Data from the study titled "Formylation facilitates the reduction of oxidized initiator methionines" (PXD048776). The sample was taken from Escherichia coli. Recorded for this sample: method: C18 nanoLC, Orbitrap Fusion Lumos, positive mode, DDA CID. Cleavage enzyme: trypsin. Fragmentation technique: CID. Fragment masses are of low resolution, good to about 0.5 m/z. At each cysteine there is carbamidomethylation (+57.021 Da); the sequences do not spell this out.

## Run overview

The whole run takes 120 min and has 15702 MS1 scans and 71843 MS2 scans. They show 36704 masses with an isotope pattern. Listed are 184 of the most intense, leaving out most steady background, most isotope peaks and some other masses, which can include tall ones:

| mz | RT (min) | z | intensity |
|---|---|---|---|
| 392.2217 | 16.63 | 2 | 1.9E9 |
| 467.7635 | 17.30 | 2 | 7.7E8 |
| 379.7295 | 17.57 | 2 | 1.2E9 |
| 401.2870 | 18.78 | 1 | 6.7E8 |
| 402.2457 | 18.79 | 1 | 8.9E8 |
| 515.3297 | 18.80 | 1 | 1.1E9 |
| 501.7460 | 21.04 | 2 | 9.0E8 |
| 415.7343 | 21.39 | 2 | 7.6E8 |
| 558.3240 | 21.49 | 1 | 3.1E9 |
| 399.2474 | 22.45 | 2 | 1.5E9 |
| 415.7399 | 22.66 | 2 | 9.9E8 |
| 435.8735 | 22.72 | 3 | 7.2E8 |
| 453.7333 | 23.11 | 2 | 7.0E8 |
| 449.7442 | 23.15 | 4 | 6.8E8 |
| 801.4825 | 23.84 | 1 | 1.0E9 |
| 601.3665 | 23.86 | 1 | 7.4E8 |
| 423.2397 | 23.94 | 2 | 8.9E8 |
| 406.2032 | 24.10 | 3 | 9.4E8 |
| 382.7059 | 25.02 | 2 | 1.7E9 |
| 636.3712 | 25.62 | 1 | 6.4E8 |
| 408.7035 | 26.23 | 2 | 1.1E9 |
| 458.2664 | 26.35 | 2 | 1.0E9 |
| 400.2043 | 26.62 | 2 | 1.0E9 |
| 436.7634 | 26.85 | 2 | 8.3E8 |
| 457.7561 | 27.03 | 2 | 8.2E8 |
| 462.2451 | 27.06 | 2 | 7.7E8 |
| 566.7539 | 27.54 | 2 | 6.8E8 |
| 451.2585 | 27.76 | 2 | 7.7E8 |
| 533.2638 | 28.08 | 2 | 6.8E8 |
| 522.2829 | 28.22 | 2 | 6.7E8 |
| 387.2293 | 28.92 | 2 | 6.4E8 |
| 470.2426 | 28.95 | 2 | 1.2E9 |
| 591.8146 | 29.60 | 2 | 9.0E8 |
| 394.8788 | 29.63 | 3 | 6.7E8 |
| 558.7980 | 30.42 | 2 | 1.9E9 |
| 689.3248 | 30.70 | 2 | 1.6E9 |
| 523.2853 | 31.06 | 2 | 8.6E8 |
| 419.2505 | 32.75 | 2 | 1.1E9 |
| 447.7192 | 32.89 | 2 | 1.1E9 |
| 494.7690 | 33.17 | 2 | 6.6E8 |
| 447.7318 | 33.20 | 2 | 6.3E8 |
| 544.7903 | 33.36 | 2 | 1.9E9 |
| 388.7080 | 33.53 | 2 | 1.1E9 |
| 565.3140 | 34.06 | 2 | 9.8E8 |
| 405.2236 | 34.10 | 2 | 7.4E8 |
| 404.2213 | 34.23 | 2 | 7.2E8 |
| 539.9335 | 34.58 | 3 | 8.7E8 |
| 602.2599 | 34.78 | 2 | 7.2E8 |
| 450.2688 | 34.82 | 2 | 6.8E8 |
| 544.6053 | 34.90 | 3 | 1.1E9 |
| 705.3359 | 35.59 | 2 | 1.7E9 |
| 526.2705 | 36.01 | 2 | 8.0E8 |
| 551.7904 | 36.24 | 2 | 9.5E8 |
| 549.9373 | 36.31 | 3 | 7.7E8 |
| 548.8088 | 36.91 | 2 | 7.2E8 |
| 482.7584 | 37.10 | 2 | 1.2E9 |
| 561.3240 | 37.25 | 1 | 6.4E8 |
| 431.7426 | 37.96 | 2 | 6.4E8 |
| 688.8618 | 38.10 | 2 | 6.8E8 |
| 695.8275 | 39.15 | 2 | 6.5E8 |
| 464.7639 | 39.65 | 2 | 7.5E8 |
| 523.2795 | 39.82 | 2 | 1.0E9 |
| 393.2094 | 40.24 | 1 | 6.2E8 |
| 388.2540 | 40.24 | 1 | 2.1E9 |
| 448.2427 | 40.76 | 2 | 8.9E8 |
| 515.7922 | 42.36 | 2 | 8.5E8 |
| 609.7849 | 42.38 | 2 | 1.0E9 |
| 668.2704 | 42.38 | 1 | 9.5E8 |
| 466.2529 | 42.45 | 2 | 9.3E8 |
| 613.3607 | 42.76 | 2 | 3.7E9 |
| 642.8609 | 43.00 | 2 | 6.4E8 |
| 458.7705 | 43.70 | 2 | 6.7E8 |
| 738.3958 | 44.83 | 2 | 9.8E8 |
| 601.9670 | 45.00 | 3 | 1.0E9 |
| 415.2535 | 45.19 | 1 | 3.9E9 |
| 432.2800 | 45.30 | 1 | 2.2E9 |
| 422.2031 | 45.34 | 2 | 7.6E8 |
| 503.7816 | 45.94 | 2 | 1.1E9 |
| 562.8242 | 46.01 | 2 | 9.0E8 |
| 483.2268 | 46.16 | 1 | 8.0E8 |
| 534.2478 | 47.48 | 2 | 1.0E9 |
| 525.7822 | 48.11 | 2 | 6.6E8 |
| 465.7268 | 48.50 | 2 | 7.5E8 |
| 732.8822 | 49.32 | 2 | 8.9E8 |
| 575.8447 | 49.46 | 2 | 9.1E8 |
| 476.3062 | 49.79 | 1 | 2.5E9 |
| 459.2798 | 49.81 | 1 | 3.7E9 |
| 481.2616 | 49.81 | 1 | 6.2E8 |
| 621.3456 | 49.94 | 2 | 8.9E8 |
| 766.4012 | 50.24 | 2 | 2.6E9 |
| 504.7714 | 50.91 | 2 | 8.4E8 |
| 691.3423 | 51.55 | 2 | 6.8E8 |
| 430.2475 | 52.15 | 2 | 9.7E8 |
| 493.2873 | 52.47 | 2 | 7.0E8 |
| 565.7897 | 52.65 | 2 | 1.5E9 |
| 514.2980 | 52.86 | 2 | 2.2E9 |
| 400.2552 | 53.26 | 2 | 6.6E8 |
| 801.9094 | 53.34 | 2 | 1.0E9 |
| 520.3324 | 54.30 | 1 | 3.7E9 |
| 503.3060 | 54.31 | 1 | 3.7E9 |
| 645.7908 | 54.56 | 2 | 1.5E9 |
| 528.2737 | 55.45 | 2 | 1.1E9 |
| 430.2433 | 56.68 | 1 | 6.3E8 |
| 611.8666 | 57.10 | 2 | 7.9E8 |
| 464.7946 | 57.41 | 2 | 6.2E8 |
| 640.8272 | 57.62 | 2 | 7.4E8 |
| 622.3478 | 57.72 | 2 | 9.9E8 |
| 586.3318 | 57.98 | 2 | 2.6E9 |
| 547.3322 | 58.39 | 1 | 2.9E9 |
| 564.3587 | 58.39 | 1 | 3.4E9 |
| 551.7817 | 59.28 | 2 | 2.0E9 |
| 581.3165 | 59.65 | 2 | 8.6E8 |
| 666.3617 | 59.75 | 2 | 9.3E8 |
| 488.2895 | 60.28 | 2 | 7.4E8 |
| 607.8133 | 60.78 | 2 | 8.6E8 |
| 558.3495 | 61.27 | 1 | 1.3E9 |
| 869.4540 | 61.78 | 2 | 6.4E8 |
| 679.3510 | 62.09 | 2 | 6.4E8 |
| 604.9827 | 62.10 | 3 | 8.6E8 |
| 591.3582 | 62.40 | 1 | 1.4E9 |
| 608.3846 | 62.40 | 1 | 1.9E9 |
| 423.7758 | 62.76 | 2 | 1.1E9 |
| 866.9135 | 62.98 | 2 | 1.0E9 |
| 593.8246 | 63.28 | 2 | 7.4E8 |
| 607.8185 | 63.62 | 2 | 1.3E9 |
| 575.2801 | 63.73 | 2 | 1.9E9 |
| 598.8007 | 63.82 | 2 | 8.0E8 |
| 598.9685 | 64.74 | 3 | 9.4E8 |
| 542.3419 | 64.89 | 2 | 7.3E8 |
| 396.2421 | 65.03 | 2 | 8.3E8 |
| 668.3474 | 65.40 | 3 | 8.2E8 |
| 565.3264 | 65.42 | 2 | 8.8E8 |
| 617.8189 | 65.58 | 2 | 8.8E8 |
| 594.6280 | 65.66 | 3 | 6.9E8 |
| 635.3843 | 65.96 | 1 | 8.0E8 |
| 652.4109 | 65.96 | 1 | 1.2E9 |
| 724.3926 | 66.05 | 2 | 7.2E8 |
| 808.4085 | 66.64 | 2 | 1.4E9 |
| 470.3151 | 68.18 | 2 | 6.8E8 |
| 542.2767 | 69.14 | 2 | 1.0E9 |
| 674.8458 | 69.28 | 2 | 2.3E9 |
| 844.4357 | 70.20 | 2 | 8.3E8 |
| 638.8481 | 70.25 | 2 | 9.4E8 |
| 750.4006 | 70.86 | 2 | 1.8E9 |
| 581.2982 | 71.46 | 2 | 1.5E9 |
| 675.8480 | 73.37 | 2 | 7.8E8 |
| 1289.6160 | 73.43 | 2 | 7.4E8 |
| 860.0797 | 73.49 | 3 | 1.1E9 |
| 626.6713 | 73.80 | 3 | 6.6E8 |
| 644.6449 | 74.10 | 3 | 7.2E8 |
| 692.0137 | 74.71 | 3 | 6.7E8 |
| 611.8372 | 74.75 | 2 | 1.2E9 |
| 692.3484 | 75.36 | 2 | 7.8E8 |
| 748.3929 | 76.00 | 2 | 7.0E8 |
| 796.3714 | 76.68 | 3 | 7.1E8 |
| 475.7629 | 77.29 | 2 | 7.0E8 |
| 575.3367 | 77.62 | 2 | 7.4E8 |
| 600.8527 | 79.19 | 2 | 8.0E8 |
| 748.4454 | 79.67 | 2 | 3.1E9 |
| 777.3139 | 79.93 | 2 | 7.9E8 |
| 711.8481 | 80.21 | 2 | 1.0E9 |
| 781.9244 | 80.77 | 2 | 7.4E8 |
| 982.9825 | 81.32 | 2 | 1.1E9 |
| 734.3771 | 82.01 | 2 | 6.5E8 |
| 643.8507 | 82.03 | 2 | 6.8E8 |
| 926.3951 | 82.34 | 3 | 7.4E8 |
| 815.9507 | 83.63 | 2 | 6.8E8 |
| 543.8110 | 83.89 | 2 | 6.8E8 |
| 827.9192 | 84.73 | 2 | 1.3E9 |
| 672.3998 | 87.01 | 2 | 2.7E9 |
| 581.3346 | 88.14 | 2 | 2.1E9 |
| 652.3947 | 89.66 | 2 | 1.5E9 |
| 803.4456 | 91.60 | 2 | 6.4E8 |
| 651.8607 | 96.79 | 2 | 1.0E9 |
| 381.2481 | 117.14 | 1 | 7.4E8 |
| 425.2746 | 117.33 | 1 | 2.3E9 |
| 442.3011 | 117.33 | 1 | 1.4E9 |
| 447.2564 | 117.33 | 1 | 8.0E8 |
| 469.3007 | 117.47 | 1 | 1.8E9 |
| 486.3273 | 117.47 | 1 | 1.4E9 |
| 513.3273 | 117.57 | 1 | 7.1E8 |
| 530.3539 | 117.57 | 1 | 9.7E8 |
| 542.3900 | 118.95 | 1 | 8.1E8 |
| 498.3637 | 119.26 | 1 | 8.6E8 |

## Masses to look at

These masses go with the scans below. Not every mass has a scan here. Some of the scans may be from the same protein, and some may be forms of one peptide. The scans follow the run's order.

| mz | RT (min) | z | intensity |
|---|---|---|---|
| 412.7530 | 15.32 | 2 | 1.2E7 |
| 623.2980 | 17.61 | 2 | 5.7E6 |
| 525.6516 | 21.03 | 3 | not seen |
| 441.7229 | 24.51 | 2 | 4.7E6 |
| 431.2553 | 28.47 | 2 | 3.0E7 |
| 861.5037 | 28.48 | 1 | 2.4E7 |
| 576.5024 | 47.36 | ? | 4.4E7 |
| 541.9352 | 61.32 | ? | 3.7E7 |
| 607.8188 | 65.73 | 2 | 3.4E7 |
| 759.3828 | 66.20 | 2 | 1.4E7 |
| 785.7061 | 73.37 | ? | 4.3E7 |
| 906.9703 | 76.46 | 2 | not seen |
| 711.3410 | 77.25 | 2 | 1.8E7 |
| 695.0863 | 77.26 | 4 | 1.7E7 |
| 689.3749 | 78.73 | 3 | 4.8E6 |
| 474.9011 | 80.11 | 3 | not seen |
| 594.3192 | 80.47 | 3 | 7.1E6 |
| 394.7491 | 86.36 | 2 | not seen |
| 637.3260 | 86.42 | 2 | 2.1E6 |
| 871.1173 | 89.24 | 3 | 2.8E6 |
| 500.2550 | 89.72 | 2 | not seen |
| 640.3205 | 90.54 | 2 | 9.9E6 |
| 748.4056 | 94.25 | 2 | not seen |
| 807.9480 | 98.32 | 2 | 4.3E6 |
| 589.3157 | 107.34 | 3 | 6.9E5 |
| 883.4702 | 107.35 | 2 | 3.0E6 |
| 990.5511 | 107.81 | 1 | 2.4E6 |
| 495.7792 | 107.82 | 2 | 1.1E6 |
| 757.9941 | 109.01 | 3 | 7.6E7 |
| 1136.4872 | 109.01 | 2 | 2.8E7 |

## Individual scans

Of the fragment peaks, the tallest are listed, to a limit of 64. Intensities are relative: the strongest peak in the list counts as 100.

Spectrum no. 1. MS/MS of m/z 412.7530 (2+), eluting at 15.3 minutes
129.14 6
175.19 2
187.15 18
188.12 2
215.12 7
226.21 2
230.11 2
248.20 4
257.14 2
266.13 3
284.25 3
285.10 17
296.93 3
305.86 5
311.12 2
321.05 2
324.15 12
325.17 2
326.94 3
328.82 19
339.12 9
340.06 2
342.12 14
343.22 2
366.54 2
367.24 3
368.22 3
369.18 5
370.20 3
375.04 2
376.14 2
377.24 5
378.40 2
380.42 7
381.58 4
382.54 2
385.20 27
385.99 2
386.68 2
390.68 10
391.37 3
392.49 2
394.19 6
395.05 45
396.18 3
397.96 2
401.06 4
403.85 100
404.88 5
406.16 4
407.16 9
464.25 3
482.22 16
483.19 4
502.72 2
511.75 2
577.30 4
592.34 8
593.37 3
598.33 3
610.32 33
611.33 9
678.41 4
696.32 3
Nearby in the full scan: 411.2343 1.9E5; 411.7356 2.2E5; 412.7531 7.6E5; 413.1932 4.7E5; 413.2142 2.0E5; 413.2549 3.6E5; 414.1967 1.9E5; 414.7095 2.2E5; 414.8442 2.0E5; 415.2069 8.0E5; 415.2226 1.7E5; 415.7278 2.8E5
Candidates: {"TIKPHTK": "secure, 98%"}
Fragment ions:
ion	m/z
y1-H2O	129.14
a2	187.15
b2	215.12
y2	248.20
y3-H2O	367.24
y3	385.20
parent-H2O++	403.85
y4-H2O	464.25
y4	482.22
y4 isotope	483.19
b5	577.30
y5-H2O	592.34
y5	610.32
y5 isotope	611.33
b6	678.41

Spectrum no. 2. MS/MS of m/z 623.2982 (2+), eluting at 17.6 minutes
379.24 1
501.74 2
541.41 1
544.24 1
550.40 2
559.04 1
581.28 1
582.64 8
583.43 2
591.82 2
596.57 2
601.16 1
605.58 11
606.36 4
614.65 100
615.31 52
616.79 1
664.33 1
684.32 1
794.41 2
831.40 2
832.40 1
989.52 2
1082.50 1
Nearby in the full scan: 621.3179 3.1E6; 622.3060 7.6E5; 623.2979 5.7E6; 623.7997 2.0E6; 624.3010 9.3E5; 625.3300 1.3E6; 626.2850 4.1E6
Candidates: {"QQGTTADM[Oxidation]IHK": "secure, 99%"}
Fragment ions:
ion	m/z
parent-H2O++	614.65
y9	989.52

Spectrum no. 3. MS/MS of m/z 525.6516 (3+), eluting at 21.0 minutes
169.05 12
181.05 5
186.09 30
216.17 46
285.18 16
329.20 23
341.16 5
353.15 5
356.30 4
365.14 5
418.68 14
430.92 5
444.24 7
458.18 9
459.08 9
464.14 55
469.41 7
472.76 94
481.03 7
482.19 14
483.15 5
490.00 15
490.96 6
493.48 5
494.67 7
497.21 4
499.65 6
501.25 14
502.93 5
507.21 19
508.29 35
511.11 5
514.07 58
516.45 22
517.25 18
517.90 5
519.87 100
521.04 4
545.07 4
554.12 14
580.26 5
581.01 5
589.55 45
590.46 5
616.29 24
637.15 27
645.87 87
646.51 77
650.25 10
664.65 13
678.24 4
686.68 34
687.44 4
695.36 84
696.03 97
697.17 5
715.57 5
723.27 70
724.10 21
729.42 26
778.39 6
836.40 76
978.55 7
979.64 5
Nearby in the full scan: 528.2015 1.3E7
Candidates: {"GQVLAKPGTIKPHTK": "secure, 99%"}
Fragment ions:
ion	m/z
b2-NH3	169.05
b2	186.09
b3	285.18
y13+++	464.14
b5	469.41
y4	482.19
y4 isotope	483.15
y9++	490.00
parent-H2O+++	519.87
y10++	554.12
y11++	589.55
y12++	645.87
b13++	664.65
y13++	695.36
y6	723.27
y6 isotope	724.10
y9	978.55
y9 isotope	979.64

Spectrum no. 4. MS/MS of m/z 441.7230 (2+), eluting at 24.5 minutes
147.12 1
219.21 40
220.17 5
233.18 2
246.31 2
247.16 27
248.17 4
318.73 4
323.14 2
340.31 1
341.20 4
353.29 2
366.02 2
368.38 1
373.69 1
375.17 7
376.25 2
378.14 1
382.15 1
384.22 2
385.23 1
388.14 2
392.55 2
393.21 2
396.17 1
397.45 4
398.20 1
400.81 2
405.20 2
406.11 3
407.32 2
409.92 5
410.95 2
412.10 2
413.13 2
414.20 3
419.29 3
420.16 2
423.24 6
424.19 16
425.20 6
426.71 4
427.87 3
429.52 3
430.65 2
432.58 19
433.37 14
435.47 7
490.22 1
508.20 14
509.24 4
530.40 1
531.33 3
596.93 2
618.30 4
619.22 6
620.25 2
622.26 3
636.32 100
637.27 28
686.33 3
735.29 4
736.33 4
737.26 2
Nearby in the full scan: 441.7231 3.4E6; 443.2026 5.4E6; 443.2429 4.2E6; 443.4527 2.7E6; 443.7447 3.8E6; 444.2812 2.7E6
Candidates: {"FVQDM[Oxidation]VK": "secure, 99%"}
Fragment ions:
ion	m/z
a2	219.21
b2	247.16
parent-H2O++	432.58
y4	508.20
y4 isotope	509.24
y5-H2O	618.30
y5	636.32
b5	637.27
y6	735.29
b6	736.33
b6 isotope	737.26

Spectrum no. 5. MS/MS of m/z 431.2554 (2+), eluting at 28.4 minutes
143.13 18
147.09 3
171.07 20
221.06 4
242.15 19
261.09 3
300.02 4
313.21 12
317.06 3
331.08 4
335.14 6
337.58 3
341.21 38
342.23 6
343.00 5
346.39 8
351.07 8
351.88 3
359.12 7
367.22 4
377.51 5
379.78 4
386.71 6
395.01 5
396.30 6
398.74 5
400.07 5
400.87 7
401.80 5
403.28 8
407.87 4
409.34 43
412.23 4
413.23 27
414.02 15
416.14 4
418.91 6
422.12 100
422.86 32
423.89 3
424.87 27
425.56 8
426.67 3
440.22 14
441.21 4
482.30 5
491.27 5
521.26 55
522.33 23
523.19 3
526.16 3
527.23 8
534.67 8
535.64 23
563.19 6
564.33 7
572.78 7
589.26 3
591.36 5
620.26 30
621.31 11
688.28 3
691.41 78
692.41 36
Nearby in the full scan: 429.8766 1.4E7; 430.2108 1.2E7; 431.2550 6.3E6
Candidates: {"GIAVVSTSK": "secure, 99%"}
Fragment ions:
ion	m/z
a2	143.13
y1	147.09
b2	171.07
b3	242.15
a4	313.21
y3	335.14
b4	341.21
y7++	346.39
b5	440.22
b5 isotope	441.21
y5	521.26
y5 isotope	522.33
b6	527.23
y6	620.26
y6 isotope	621.31
y7	691.41
y7 isotope	692.41

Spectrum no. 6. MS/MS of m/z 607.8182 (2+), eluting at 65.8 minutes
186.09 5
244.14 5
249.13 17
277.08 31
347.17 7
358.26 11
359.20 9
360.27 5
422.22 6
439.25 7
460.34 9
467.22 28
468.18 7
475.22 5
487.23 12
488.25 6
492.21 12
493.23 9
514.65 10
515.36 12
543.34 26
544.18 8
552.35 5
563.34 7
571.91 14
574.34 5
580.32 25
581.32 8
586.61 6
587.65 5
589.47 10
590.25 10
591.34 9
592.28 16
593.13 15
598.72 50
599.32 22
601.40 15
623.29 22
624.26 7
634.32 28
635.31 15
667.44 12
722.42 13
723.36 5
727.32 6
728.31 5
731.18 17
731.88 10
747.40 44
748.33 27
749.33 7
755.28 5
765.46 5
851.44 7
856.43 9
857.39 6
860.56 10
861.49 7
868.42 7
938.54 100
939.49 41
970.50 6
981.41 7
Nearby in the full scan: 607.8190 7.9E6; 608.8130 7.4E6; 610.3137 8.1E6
Candidates: {"FESEVYILSK": "secure, 99%"}
Fragment ions:
ion	m/z
a2	249.13
b2	277.08
y3	347.17
y4	460.34
b4-H2O	475.22
b5-H2O	574.34
b5	592.28
parent-H2O++	598.72
y5	623.29
y5 isotope	624.26
y6	722.42
y6 isotope	723.36
a6	727.32
b6	755.28
y7	851.44
b7	868.42
y8	938.54
y8 isotope	939.49
b8	981.41

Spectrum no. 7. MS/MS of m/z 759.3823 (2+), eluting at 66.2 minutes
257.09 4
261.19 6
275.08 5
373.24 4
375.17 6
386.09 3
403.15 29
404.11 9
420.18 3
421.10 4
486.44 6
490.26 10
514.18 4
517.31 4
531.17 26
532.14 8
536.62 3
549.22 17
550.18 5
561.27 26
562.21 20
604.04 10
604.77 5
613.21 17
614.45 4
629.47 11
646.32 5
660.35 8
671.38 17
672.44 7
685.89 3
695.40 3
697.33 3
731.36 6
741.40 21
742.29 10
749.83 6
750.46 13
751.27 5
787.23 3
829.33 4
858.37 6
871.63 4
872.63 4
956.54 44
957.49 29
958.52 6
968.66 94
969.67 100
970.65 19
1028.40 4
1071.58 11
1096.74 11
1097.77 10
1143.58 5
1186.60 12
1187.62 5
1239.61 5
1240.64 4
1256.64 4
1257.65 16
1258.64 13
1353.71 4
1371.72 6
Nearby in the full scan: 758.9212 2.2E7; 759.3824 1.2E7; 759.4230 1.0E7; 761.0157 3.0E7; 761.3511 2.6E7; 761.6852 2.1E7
Candidates: {"FLADDPQAVADLSR": "secure, 99%"}
Fragment ions:
ion	m/z
b2	261.19
y3	375.17
y4	490.26
y5	561.27
y12++	629.47
y6	660.35
y13++	685.89
y7	731.36
parent-H2O++	750.46
b8	858.37
y9	956.54
b9	957.49
b9 isotope	958.52
b10	1028.40
y10	1071.58
b11	1143.58
y11	1186.60
y11 isotope	1187.62
b12	1256.64
y12	1257.65
y12 isotope	1258.64
y13-NH3	1353.71

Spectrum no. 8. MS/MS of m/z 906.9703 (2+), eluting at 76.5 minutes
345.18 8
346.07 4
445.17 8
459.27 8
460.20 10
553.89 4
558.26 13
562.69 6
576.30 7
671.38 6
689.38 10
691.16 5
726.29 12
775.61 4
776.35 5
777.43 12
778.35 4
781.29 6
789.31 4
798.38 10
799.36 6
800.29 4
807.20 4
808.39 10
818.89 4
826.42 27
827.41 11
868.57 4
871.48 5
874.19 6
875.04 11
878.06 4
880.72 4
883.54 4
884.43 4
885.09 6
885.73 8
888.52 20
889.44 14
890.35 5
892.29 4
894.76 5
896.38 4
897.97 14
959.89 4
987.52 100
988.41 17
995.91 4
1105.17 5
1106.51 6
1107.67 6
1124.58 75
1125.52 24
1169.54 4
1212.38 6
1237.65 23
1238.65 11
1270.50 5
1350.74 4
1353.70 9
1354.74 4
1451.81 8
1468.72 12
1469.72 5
Candidates: {"M[Dioxidation]VVTLIHPIAMDDGLR": "probable, 90%"}
Fragment ions:
ion	m/z
y3	345.18
b4-H2O	445.17
y4	460.20
b5-H2O or y5-NH3	558.26
b5	576.30
b6-H2O	671.38
b6	689.38
y7	777.43
y7 isotope	778.35
a7	798.38
b7-H2O	808.39
b7	826.42
b7 isotope	827.41
parent-H2O++	897.97
y9	987.52
y9 isotope	988.41
y10-H2O	1106.51
b10	1107.67
y10	1124.58
y10 isotope	1125.52
y11	1237.65
y12	1350.74
b12	1353.70
b12 isotope	1354.74
y13	1451.81
b13	1468.72
b13 isotope	1469.72

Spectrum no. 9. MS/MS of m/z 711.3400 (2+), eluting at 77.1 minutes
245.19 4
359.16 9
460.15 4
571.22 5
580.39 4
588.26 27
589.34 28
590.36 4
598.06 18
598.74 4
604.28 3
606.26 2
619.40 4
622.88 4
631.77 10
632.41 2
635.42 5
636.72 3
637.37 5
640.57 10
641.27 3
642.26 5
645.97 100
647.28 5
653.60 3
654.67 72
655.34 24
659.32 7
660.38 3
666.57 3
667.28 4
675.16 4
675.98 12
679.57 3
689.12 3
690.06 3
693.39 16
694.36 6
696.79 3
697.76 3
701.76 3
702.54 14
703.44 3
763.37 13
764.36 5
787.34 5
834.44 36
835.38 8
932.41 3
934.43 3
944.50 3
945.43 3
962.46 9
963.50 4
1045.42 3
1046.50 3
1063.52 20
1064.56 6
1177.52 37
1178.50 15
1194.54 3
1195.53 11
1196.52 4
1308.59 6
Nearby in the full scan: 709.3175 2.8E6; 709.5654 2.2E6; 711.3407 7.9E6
Candidates: {"NMITGAAQM[Oxidation]DGAIL": "secure, 99%"}
Fragment ions:
ion	m/z
y2	245.19
b3	359.16
b4	460.15
b6-NH3	571.22
b6	588.26
y6	635.42
b7-H2O	641.27
b7-NH3	642.26
b7	659.32
b7 isotope	660.38
parent-H2O++	702.54
y7	763.37
y7 isotope	764.36
b8	787.34
y8	834.44
y8 isotope	835.38
b9	934.43
y10-H2O	944.50
y10-NH3	945.43
y10	962.46
y10 isotope	963.50
y11-H2O	1045.42
y11-NH3	1046.50
y11	1063.52
y11 isotope	1064.56
b12	1177.52
b12 isotope	1178.50

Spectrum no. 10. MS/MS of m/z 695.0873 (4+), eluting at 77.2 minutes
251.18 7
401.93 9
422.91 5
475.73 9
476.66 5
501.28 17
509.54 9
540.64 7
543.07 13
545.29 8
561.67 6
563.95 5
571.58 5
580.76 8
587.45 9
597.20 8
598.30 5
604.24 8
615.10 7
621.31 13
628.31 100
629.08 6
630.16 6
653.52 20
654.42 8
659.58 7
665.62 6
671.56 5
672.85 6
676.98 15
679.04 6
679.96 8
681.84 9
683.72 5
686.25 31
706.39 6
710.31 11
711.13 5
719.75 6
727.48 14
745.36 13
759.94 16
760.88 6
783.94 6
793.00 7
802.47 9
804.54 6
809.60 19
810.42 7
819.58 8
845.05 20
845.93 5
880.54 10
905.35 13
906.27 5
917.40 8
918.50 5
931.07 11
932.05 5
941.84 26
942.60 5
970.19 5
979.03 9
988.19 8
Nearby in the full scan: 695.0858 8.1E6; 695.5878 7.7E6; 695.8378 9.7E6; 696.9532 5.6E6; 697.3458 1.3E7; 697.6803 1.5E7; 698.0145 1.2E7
Candidates: unidentified

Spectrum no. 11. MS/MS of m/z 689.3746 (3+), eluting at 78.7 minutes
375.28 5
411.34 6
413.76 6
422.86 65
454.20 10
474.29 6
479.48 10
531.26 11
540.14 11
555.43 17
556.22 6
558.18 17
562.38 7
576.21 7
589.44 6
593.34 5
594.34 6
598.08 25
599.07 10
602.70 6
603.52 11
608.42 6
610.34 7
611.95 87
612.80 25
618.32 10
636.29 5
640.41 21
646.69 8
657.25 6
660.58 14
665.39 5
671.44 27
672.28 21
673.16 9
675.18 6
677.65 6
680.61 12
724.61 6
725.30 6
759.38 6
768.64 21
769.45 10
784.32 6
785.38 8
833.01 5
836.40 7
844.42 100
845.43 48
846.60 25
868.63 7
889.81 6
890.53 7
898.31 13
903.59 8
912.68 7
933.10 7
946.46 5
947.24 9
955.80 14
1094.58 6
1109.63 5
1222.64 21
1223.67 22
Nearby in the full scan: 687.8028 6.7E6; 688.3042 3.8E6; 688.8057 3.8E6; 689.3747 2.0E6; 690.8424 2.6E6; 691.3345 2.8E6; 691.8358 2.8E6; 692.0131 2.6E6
Candidates: {"GVDPLKLEQELPESGVSLR": "secure, 99%"}
Fragment ions:
ion	m/z
y3	375.28
y8++	422.86
a5	454.20
y4	474.29
y9++	479.48
y5	531.26
b10++	555.43
b6	610.34
b11++	611.95
y6	618.32
b12++	660.58
b14++	768.64
y8	844.42
y8 isotope	845.43
y16++	898.31
y17++	955.80
b10	1109.63
b11	1222.64

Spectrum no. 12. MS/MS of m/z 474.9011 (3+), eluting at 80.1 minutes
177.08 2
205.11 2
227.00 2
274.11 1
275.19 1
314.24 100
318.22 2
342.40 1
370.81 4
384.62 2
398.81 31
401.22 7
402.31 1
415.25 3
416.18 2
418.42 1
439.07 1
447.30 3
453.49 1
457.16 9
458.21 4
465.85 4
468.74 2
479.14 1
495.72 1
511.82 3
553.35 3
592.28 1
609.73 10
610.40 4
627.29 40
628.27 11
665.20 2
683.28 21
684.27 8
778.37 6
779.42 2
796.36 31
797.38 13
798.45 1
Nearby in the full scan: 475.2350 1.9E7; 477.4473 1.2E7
Candidates: {"GFLDSYIPEPER": "secure, 99%"}
Fragment ions:
ion	m/z
b2	205.11
y5++	314.24
b3	318.22
y6++	370.81
b7++	398.81
y3	401.22
y3 isotope	402.31
b4-H2O	415.25
b8++	447.30
b9++	511.82
y9++	553.35
y10++	609.73
y5	627.29
y5 isotope	628.27
b6 or y11++	683.28
b7-H2O	778.37
b7-H2O isotope	779.42
b7	796.36
b7 isotope	797.38

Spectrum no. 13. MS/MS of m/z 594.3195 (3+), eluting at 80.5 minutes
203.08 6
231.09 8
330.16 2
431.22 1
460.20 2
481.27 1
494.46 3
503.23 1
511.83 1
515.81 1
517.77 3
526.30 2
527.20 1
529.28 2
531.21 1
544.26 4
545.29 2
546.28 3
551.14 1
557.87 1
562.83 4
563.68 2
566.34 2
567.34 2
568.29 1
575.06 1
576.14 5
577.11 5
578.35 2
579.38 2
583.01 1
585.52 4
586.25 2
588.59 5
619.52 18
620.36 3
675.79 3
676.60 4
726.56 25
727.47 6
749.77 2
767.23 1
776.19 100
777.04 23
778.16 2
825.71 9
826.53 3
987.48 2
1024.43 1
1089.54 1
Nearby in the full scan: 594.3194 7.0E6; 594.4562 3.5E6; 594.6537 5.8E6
Candidates: {"MVVTLIHPIAMDDGLR": "secure, 99%"}
Fragment ions:
ion	m/z
a2	203.08
b2	231.09
b3	330.16
y14+++	517.77
b5-H2O	526.30
b5	544.26
b5 isotope	545.29
y10++	562.83
parent-H2O+++	588.59
y11++	619.52
y12++	675.79
y13++	726.56
y14++	776.19
y15++	825.71

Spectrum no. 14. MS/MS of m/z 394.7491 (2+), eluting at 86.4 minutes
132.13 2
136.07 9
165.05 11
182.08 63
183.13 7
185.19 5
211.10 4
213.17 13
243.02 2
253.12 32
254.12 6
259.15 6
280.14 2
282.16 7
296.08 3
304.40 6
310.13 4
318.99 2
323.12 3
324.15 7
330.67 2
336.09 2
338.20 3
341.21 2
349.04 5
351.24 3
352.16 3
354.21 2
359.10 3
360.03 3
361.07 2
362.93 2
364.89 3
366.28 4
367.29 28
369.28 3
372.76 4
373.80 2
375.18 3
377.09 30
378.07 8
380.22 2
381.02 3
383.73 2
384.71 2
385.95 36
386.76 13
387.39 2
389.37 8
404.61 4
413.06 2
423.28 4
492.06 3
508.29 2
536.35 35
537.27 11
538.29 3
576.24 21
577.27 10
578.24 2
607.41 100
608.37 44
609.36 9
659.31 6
Candidates: {"IVPLIAY": "probable, 95%"}
Fragment ions:
ion	m/z
immonium Y	136.07
y1-NH3	165.05
y1	182.08
a2	185.19
b2	213.17
y2	253.12
a3	282.16
b3	310.13
y3	366.28
parent-H2O++	385.95
b4	423.28
b5	536.35
b5 isotope	537.27
y5	576.24
y5 isotope	577.27
b6	607.41
b6 isotope	608.37

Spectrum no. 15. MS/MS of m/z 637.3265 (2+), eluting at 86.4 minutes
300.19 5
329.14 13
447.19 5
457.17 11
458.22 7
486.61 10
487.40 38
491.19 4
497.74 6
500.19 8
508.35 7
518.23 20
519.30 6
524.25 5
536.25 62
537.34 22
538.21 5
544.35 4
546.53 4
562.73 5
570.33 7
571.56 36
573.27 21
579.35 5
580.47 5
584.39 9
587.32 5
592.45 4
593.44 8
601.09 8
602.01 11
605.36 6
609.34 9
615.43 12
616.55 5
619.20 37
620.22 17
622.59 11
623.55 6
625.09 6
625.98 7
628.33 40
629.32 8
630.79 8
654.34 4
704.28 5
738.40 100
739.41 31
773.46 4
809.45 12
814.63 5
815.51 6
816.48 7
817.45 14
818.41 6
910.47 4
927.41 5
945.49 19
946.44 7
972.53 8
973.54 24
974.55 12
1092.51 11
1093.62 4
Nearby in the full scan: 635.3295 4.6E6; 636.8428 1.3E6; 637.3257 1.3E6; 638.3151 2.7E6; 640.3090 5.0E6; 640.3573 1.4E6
Candidates: {"VYTTAPALQFY": "secure, 99%"}
Fragment ions:
ion	m/z
y2	329.14
b4-H2O	447.19
y3	457.17
b5-H2O	518.23
b5-H2O isotope	519.30
b5	536.25
b5 isotope	537.34
y4	570.33
a6	605.36
parent-H2O++	628.33
b7	704.28
y6	738.40
y6 isotope	739.41
y7	809.45
b8	817.45
b8 isotope	818.41
y8	910.47
b9-H2O	927.41
b9	945.49
b9 isotope	946.44
b10	1092.51
b10 isotope	1093.62

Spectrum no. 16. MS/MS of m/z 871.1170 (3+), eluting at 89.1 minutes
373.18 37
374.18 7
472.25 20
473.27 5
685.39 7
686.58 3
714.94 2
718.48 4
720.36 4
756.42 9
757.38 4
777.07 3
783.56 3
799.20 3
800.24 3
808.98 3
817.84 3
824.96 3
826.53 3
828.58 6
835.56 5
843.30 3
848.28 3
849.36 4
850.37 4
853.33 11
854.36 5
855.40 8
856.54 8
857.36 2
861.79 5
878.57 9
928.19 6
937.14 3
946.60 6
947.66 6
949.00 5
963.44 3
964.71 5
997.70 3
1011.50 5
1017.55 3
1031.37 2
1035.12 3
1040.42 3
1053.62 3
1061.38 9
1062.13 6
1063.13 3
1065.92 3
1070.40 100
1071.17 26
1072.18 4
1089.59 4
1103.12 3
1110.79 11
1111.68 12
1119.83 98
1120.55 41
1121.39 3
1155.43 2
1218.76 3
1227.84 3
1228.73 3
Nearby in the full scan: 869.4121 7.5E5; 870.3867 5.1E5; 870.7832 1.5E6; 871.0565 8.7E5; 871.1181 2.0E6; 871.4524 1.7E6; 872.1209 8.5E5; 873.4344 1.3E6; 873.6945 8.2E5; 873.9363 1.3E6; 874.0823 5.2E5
Candidates: {"VALDTNTLADNVDLDNAVANVVPTR via the M+1 peak": "secure, 98%"}
Fragment ions:
ion	m/z
y3	373.18
y3 isotope	374.18
y4	472.25
y4 isotope	473.27
y6	685.39
y6 isotope	686.58
y7	756.42
y7 isotope	757.38
y8	855.40
y16++	856.54
b17++	878.57
b19++	963.44
b21-H2O++ or b21-NH3++	1061.38
b21++	1070.40
b22-H2O++	1110.79
b22++	1119.83

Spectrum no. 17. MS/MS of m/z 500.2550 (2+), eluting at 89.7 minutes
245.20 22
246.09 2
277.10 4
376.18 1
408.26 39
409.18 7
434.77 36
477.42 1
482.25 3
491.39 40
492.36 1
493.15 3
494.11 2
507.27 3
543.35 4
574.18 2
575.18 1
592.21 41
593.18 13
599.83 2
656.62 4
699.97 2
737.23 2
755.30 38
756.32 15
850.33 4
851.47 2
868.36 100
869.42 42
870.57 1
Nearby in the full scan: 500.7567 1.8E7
Compared with scan 6, the neutral mass is about 215.13 Da lighter. Shared peaks include scan 6's b2, b5, b6 and b7. Shifted by that mass: that scan's y4 to 245.20 (y2 here), y5 to 408.26 (y3 here), y6 to 507.27 (y4 here).
Candidates: {"FESEVYIL": "secure, 99%"}
Fragment ions:
ion	m/z
y2	245.20
b2	277.10
y3	408.26
y3 isotope	409.18
parent-H2O++	491.39
b4	493.15
y4	507.27
b5-H2O	574.18
b5	592.21
b5 isotope	593.18
b6	755.30
b6 isotope	756.32
b7-H2O	850.33
b7-H2O isotope	851.47
b7	868.36
b7 isotope	869.42

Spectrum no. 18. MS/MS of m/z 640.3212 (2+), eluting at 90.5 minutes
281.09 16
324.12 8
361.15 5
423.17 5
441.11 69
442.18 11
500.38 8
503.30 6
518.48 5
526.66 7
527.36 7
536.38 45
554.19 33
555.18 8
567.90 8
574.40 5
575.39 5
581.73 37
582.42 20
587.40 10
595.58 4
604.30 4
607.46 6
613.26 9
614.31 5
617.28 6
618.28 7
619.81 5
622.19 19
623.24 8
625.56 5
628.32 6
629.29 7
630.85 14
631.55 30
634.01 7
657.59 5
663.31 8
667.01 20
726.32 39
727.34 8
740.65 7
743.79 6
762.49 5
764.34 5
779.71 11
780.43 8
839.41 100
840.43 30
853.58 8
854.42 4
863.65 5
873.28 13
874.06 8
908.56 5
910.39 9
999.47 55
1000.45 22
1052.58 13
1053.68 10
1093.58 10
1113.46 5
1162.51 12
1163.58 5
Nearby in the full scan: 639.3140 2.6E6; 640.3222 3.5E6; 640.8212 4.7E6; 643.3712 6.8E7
Candidates: {"QAGLGGEIICYV": "secure, 98%"}
Fragment ions:
ion	m/z
y2	281.09
y3-H2O	423.17
y3	441.11
y3 isotope	442.18
y4	554.19
y4 isotope	555.18
b7	613.26
b7 isotope	614.31
parent-H2O++	631.55
b8	726.32
b8 isotope	727.34
b9	839.41
b9 isotope	840.43
y8	910.39
b10	999.47
b10 isotope	1000.45
b11	1162.51
b11 isotope	1163.58

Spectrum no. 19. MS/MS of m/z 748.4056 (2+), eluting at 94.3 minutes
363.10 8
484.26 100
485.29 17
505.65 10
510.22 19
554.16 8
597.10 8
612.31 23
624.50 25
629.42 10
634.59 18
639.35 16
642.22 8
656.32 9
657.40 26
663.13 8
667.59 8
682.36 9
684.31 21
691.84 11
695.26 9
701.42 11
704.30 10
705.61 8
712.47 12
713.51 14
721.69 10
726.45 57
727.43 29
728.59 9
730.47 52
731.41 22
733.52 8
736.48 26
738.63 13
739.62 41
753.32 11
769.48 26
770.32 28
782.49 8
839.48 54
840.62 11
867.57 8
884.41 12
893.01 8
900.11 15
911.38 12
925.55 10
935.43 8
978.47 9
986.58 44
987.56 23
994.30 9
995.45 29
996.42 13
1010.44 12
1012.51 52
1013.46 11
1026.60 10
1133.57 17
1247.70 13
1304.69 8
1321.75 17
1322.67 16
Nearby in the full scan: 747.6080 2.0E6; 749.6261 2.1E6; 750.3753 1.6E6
Candidates: {"TFNFFINQPLVR": "secure, 99%"}
Fragment ions:
ion	m/z
b3	363.10
y4	484.26
y4 isotope	485.29
b4	510.22
y5	612.31
y10++	624.50
b5-H2O	639.35
b5	657.40
y6	726.45
y6 isotope	727.43
parent-H2O++	739.62
b6-NH3	753.32
b6	770.32
y7	839.48
y7 isotope	840.62
b7-NH3	867.57
b7	884.41
y8	986.58
y8 isotope	987.56
b8-NH3	995.45
b8-NH3 isotope	996.42
b8	1012.51
b8 isotope	1013.46
y9	1133.57
y10	1247.70
b11-NH3	1304.69
b11	1321.75
b11 isotope	1322.67

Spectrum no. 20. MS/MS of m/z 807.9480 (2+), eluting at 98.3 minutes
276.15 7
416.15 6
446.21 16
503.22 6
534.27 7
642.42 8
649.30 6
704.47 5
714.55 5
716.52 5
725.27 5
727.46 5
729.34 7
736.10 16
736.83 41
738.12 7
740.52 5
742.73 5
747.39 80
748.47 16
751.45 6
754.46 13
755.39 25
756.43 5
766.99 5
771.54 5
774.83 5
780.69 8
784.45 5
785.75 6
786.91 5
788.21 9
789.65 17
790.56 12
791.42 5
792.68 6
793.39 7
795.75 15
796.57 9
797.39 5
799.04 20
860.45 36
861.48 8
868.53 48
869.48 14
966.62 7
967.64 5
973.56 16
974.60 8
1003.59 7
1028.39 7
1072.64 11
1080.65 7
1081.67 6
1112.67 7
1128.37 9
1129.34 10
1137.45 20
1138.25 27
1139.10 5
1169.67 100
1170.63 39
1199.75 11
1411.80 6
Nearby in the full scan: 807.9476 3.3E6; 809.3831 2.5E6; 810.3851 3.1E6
Candidates: {"LGFQPVLLPFSPN[Deamidated]GK": "secure, 98%"}
Fragment ions:
ion	m/z
y4	416.15
b4	446.21
y5	503.22
b6	642.42
a7	727.46
y7-H2O	729.34
y7	747.39
y7 isotope	748.47
y14++	751.45
b7	755.39
b7 isotope	756.43
parent-H2O++	799.04
y8	860.45
y8 isotope	861.48
b8	868.53
b8 isotope	869.48
y9	973.56
y9 isotope	974.60
y10	1072.64
b10	1112.67
y11	1169.67
y11 isotope	1170.63
b11	1199.75
b13	1411.80

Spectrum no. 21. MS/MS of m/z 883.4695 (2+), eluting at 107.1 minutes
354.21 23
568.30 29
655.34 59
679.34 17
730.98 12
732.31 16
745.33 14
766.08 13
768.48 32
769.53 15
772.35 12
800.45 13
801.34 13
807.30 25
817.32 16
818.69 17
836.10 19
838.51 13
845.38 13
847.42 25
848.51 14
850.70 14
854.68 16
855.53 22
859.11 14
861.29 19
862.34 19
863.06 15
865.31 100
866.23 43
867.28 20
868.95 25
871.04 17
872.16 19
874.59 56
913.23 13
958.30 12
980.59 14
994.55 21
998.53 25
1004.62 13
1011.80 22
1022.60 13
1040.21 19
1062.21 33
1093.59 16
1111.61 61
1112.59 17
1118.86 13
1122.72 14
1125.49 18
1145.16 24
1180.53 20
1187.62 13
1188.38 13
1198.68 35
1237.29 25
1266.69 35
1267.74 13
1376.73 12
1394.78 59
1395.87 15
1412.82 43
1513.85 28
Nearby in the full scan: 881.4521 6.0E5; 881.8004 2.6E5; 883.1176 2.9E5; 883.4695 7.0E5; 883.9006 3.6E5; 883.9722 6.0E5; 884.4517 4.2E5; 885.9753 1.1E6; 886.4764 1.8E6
Candidates: {"DGLDVGSQLLLSTLTPH": "secure, 99%"}
Fragment ions:
ion	m/z
y3	354.21
y5	568.30
y6	655.34
y7	768.48
y7 isotope	769.53
b8	772.35
parent-H2O++	874.59
b10-H2O	980.59
y9	994.55
b10	998.53
b11-H2O	1093.59
b11	1111.61
b11 isotope	1112.59
y10	1122.72
b12-H2O	1180.53
b12	1198.68
y12	1266.69
y12 isotope	1267.74
b14-H2O	1394.78
b14-H2O isotope	1395.87
b14	1412.82
b15	1513.85

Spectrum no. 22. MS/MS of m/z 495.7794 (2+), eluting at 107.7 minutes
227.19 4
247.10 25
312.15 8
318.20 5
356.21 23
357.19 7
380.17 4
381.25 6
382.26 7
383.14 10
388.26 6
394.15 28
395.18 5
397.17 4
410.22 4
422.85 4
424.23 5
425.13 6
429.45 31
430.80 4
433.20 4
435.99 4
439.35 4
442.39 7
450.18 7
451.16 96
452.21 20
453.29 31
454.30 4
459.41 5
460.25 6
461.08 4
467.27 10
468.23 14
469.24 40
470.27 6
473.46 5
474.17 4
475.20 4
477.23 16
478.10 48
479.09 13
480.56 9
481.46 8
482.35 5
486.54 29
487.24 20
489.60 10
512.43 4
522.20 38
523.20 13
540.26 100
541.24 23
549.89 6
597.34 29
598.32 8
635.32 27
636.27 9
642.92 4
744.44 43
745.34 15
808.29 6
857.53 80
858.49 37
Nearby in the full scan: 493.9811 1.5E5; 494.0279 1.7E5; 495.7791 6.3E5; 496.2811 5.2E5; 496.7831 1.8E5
Candidates: {"ILELAGFLD": "secure, 99%"}
Fragment ions:
ion	m/z
b2	227.19
y2	247.10
b3	356.21
b3 isotope	357.19
y3	394.15
y3 isotope	395.18
y4-H2O	433.20
y4	451.16
y4 isotope	452.21
b4	469.24
b4 isotope	470.27
y5	522.20
y5 isotope	523.20
b5	540.26
b5 isotope	541.24
b6	597.34
b6 isotope	598.32
y6	635.32
y6 isotope	636.27
b7	744.44
b7 isotope	745.34
b8	857.53
b8 isotope	858.49

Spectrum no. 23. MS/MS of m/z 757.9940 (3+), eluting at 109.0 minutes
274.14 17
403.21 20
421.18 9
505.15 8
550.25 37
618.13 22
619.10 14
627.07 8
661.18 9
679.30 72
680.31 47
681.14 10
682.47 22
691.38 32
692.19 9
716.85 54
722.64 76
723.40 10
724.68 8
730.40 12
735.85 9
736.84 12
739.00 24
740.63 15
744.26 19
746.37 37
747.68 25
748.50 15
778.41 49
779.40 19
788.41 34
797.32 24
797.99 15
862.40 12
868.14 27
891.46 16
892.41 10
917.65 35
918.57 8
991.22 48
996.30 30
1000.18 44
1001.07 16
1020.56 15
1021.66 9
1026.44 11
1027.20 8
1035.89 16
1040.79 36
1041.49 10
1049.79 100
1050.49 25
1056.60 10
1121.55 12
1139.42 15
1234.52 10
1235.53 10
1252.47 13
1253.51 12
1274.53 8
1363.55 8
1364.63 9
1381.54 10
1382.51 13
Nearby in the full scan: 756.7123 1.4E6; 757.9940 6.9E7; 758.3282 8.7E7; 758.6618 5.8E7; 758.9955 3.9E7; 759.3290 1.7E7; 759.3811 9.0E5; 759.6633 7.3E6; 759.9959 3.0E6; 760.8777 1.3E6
Candidates: {"CDM[Dioxidation]VDDEELLELVEM[Oxidation]EVR": "probable, 85%"}
Fragment ions:
ion	m/z
y2	274.14
y3	403.21
y4	550.25
b10++	627.07
y5	679.30
b11-H2O++	682.47
b11++	691.38
b12-H2O++	739.00
b12++	747.68
y6	778.41
y6 isotope	779.40
b13-H2O++	788.41
b13++	797.32
y14++	868.14
y7	891.46
y7 isotope	892.41
y15++	917.65
b16-H2O++	991.22
b16++	1000.18
y8	1020.56
y8 isotope	1021.66
b8	1026.44
b17++	1049.79
y17++	1056.60
b9	1139.42
b10	1252.47
b10 isotope	1253.51
b11-H2O	1363.55
b11	1381.54

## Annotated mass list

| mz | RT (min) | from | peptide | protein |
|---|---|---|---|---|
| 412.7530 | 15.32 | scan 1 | TIKPHTK | tufA |
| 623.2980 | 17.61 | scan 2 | QQGTTADM[Oxidation]IHK | ycgM |
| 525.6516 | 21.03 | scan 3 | GQVLAKPGTIKPHTK | tufA |
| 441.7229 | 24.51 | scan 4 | FVQDM[Oxidation]VK | dnaA |
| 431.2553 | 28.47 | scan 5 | GIAVVSTSK | rpsH |
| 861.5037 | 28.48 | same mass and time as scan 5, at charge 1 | GIAVVSTSK | rpsH |
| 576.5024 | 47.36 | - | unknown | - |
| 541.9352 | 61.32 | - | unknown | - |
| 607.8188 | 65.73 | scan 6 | FESEVYILSK | tufA |
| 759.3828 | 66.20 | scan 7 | FLADDPQAVADLSR | fimD |
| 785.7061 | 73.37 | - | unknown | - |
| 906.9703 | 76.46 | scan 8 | M[Dioxidation]VVTLIHPIAMDDGLR | tufA |
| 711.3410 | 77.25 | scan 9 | NMITGAAQM[Oxidation]DGAIL | tufA |
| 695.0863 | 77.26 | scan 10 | unknown | - |
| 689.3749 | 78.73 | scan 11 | GVDPLKLEQELPESGVSLR | ydiJ |
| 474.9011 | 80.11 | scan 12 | GFLDSYIPEPER | tufA |
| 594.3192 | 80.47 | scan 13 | MVVTLIHPIAMDDGLR | tufA |
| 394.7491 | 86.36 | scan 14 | IVPLIAY | ycgM |
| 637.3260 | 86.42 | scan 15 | VYTTAPALQFY | galM |
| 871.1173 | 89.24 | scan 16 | VALDTNTLADNVDLDNAVANVVPTR via the M+1 peak | fimD |
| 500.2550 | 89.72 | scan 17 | FESEVYIL | tufA |
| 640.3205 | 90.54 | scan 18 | QAGLGGEIICYV | rpsH |
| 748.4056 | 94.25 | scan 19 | TFNFFINQPLVR | ydiJ |
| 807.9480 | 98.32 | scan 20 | LGFQPVLLPFSPN[Deamidated]GK | ydiJ |
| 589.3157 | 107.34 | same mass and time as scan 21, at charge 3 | DGLDVGSQLLLSTLTPH | rsmC |
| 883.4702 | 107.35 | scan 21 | DGLDVGSQLLLSTLTPH | rsmC |
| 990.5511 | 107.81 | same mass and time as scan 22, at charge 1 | ILELAGFLD | tufA |
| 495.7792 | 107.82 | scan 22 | ILELAGFLD | tufA |
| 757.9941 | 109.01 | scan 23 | CDM[Dioxidation]VDDEELLELVEM[Oxidation]EVR | tufA |
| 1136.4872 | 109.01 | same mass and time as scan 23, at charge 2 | CDM[Dioxidation]VDDEELLELVEM[Oxidation]EVR | tufA |

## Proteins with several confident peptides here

- Scans 1, 3, 6, 8, 9, 12, 13, 17, 22 and 23: 9 peptides of Elongation factor Tu (tufA, P0A6N3). These scans cover residues 91-104, 138-155, 189-205, 290-314 and 359-374 of its 394 residues.
- Scans 2 and 14: 2 peptides of Oxaloacetate tautomerase YcgM (ycgM, P76004). These scans cover residues 158-175 of its 219 residues.
- Scans 5 and 18: 2 peptides of Small ribosomal subunit protein uS8 (rpsH, P0A7W9). These scans cover residues 100-108 and 118-129 of its 130 residues.
- Scans 7 and 16: 2 peptides of Outer membrane usher protein FimD (fimD, P30130). These scans cover residues 53-66 and 758-782 of its 878 residues.
- Scans 11, 19 and 20: 3 peptides of D-2-hydroxyglutarate dehydrogenase (ydiJ, P77748). These scans cover residues 625-643, 729-740 and 815-829 of its 1018 residues.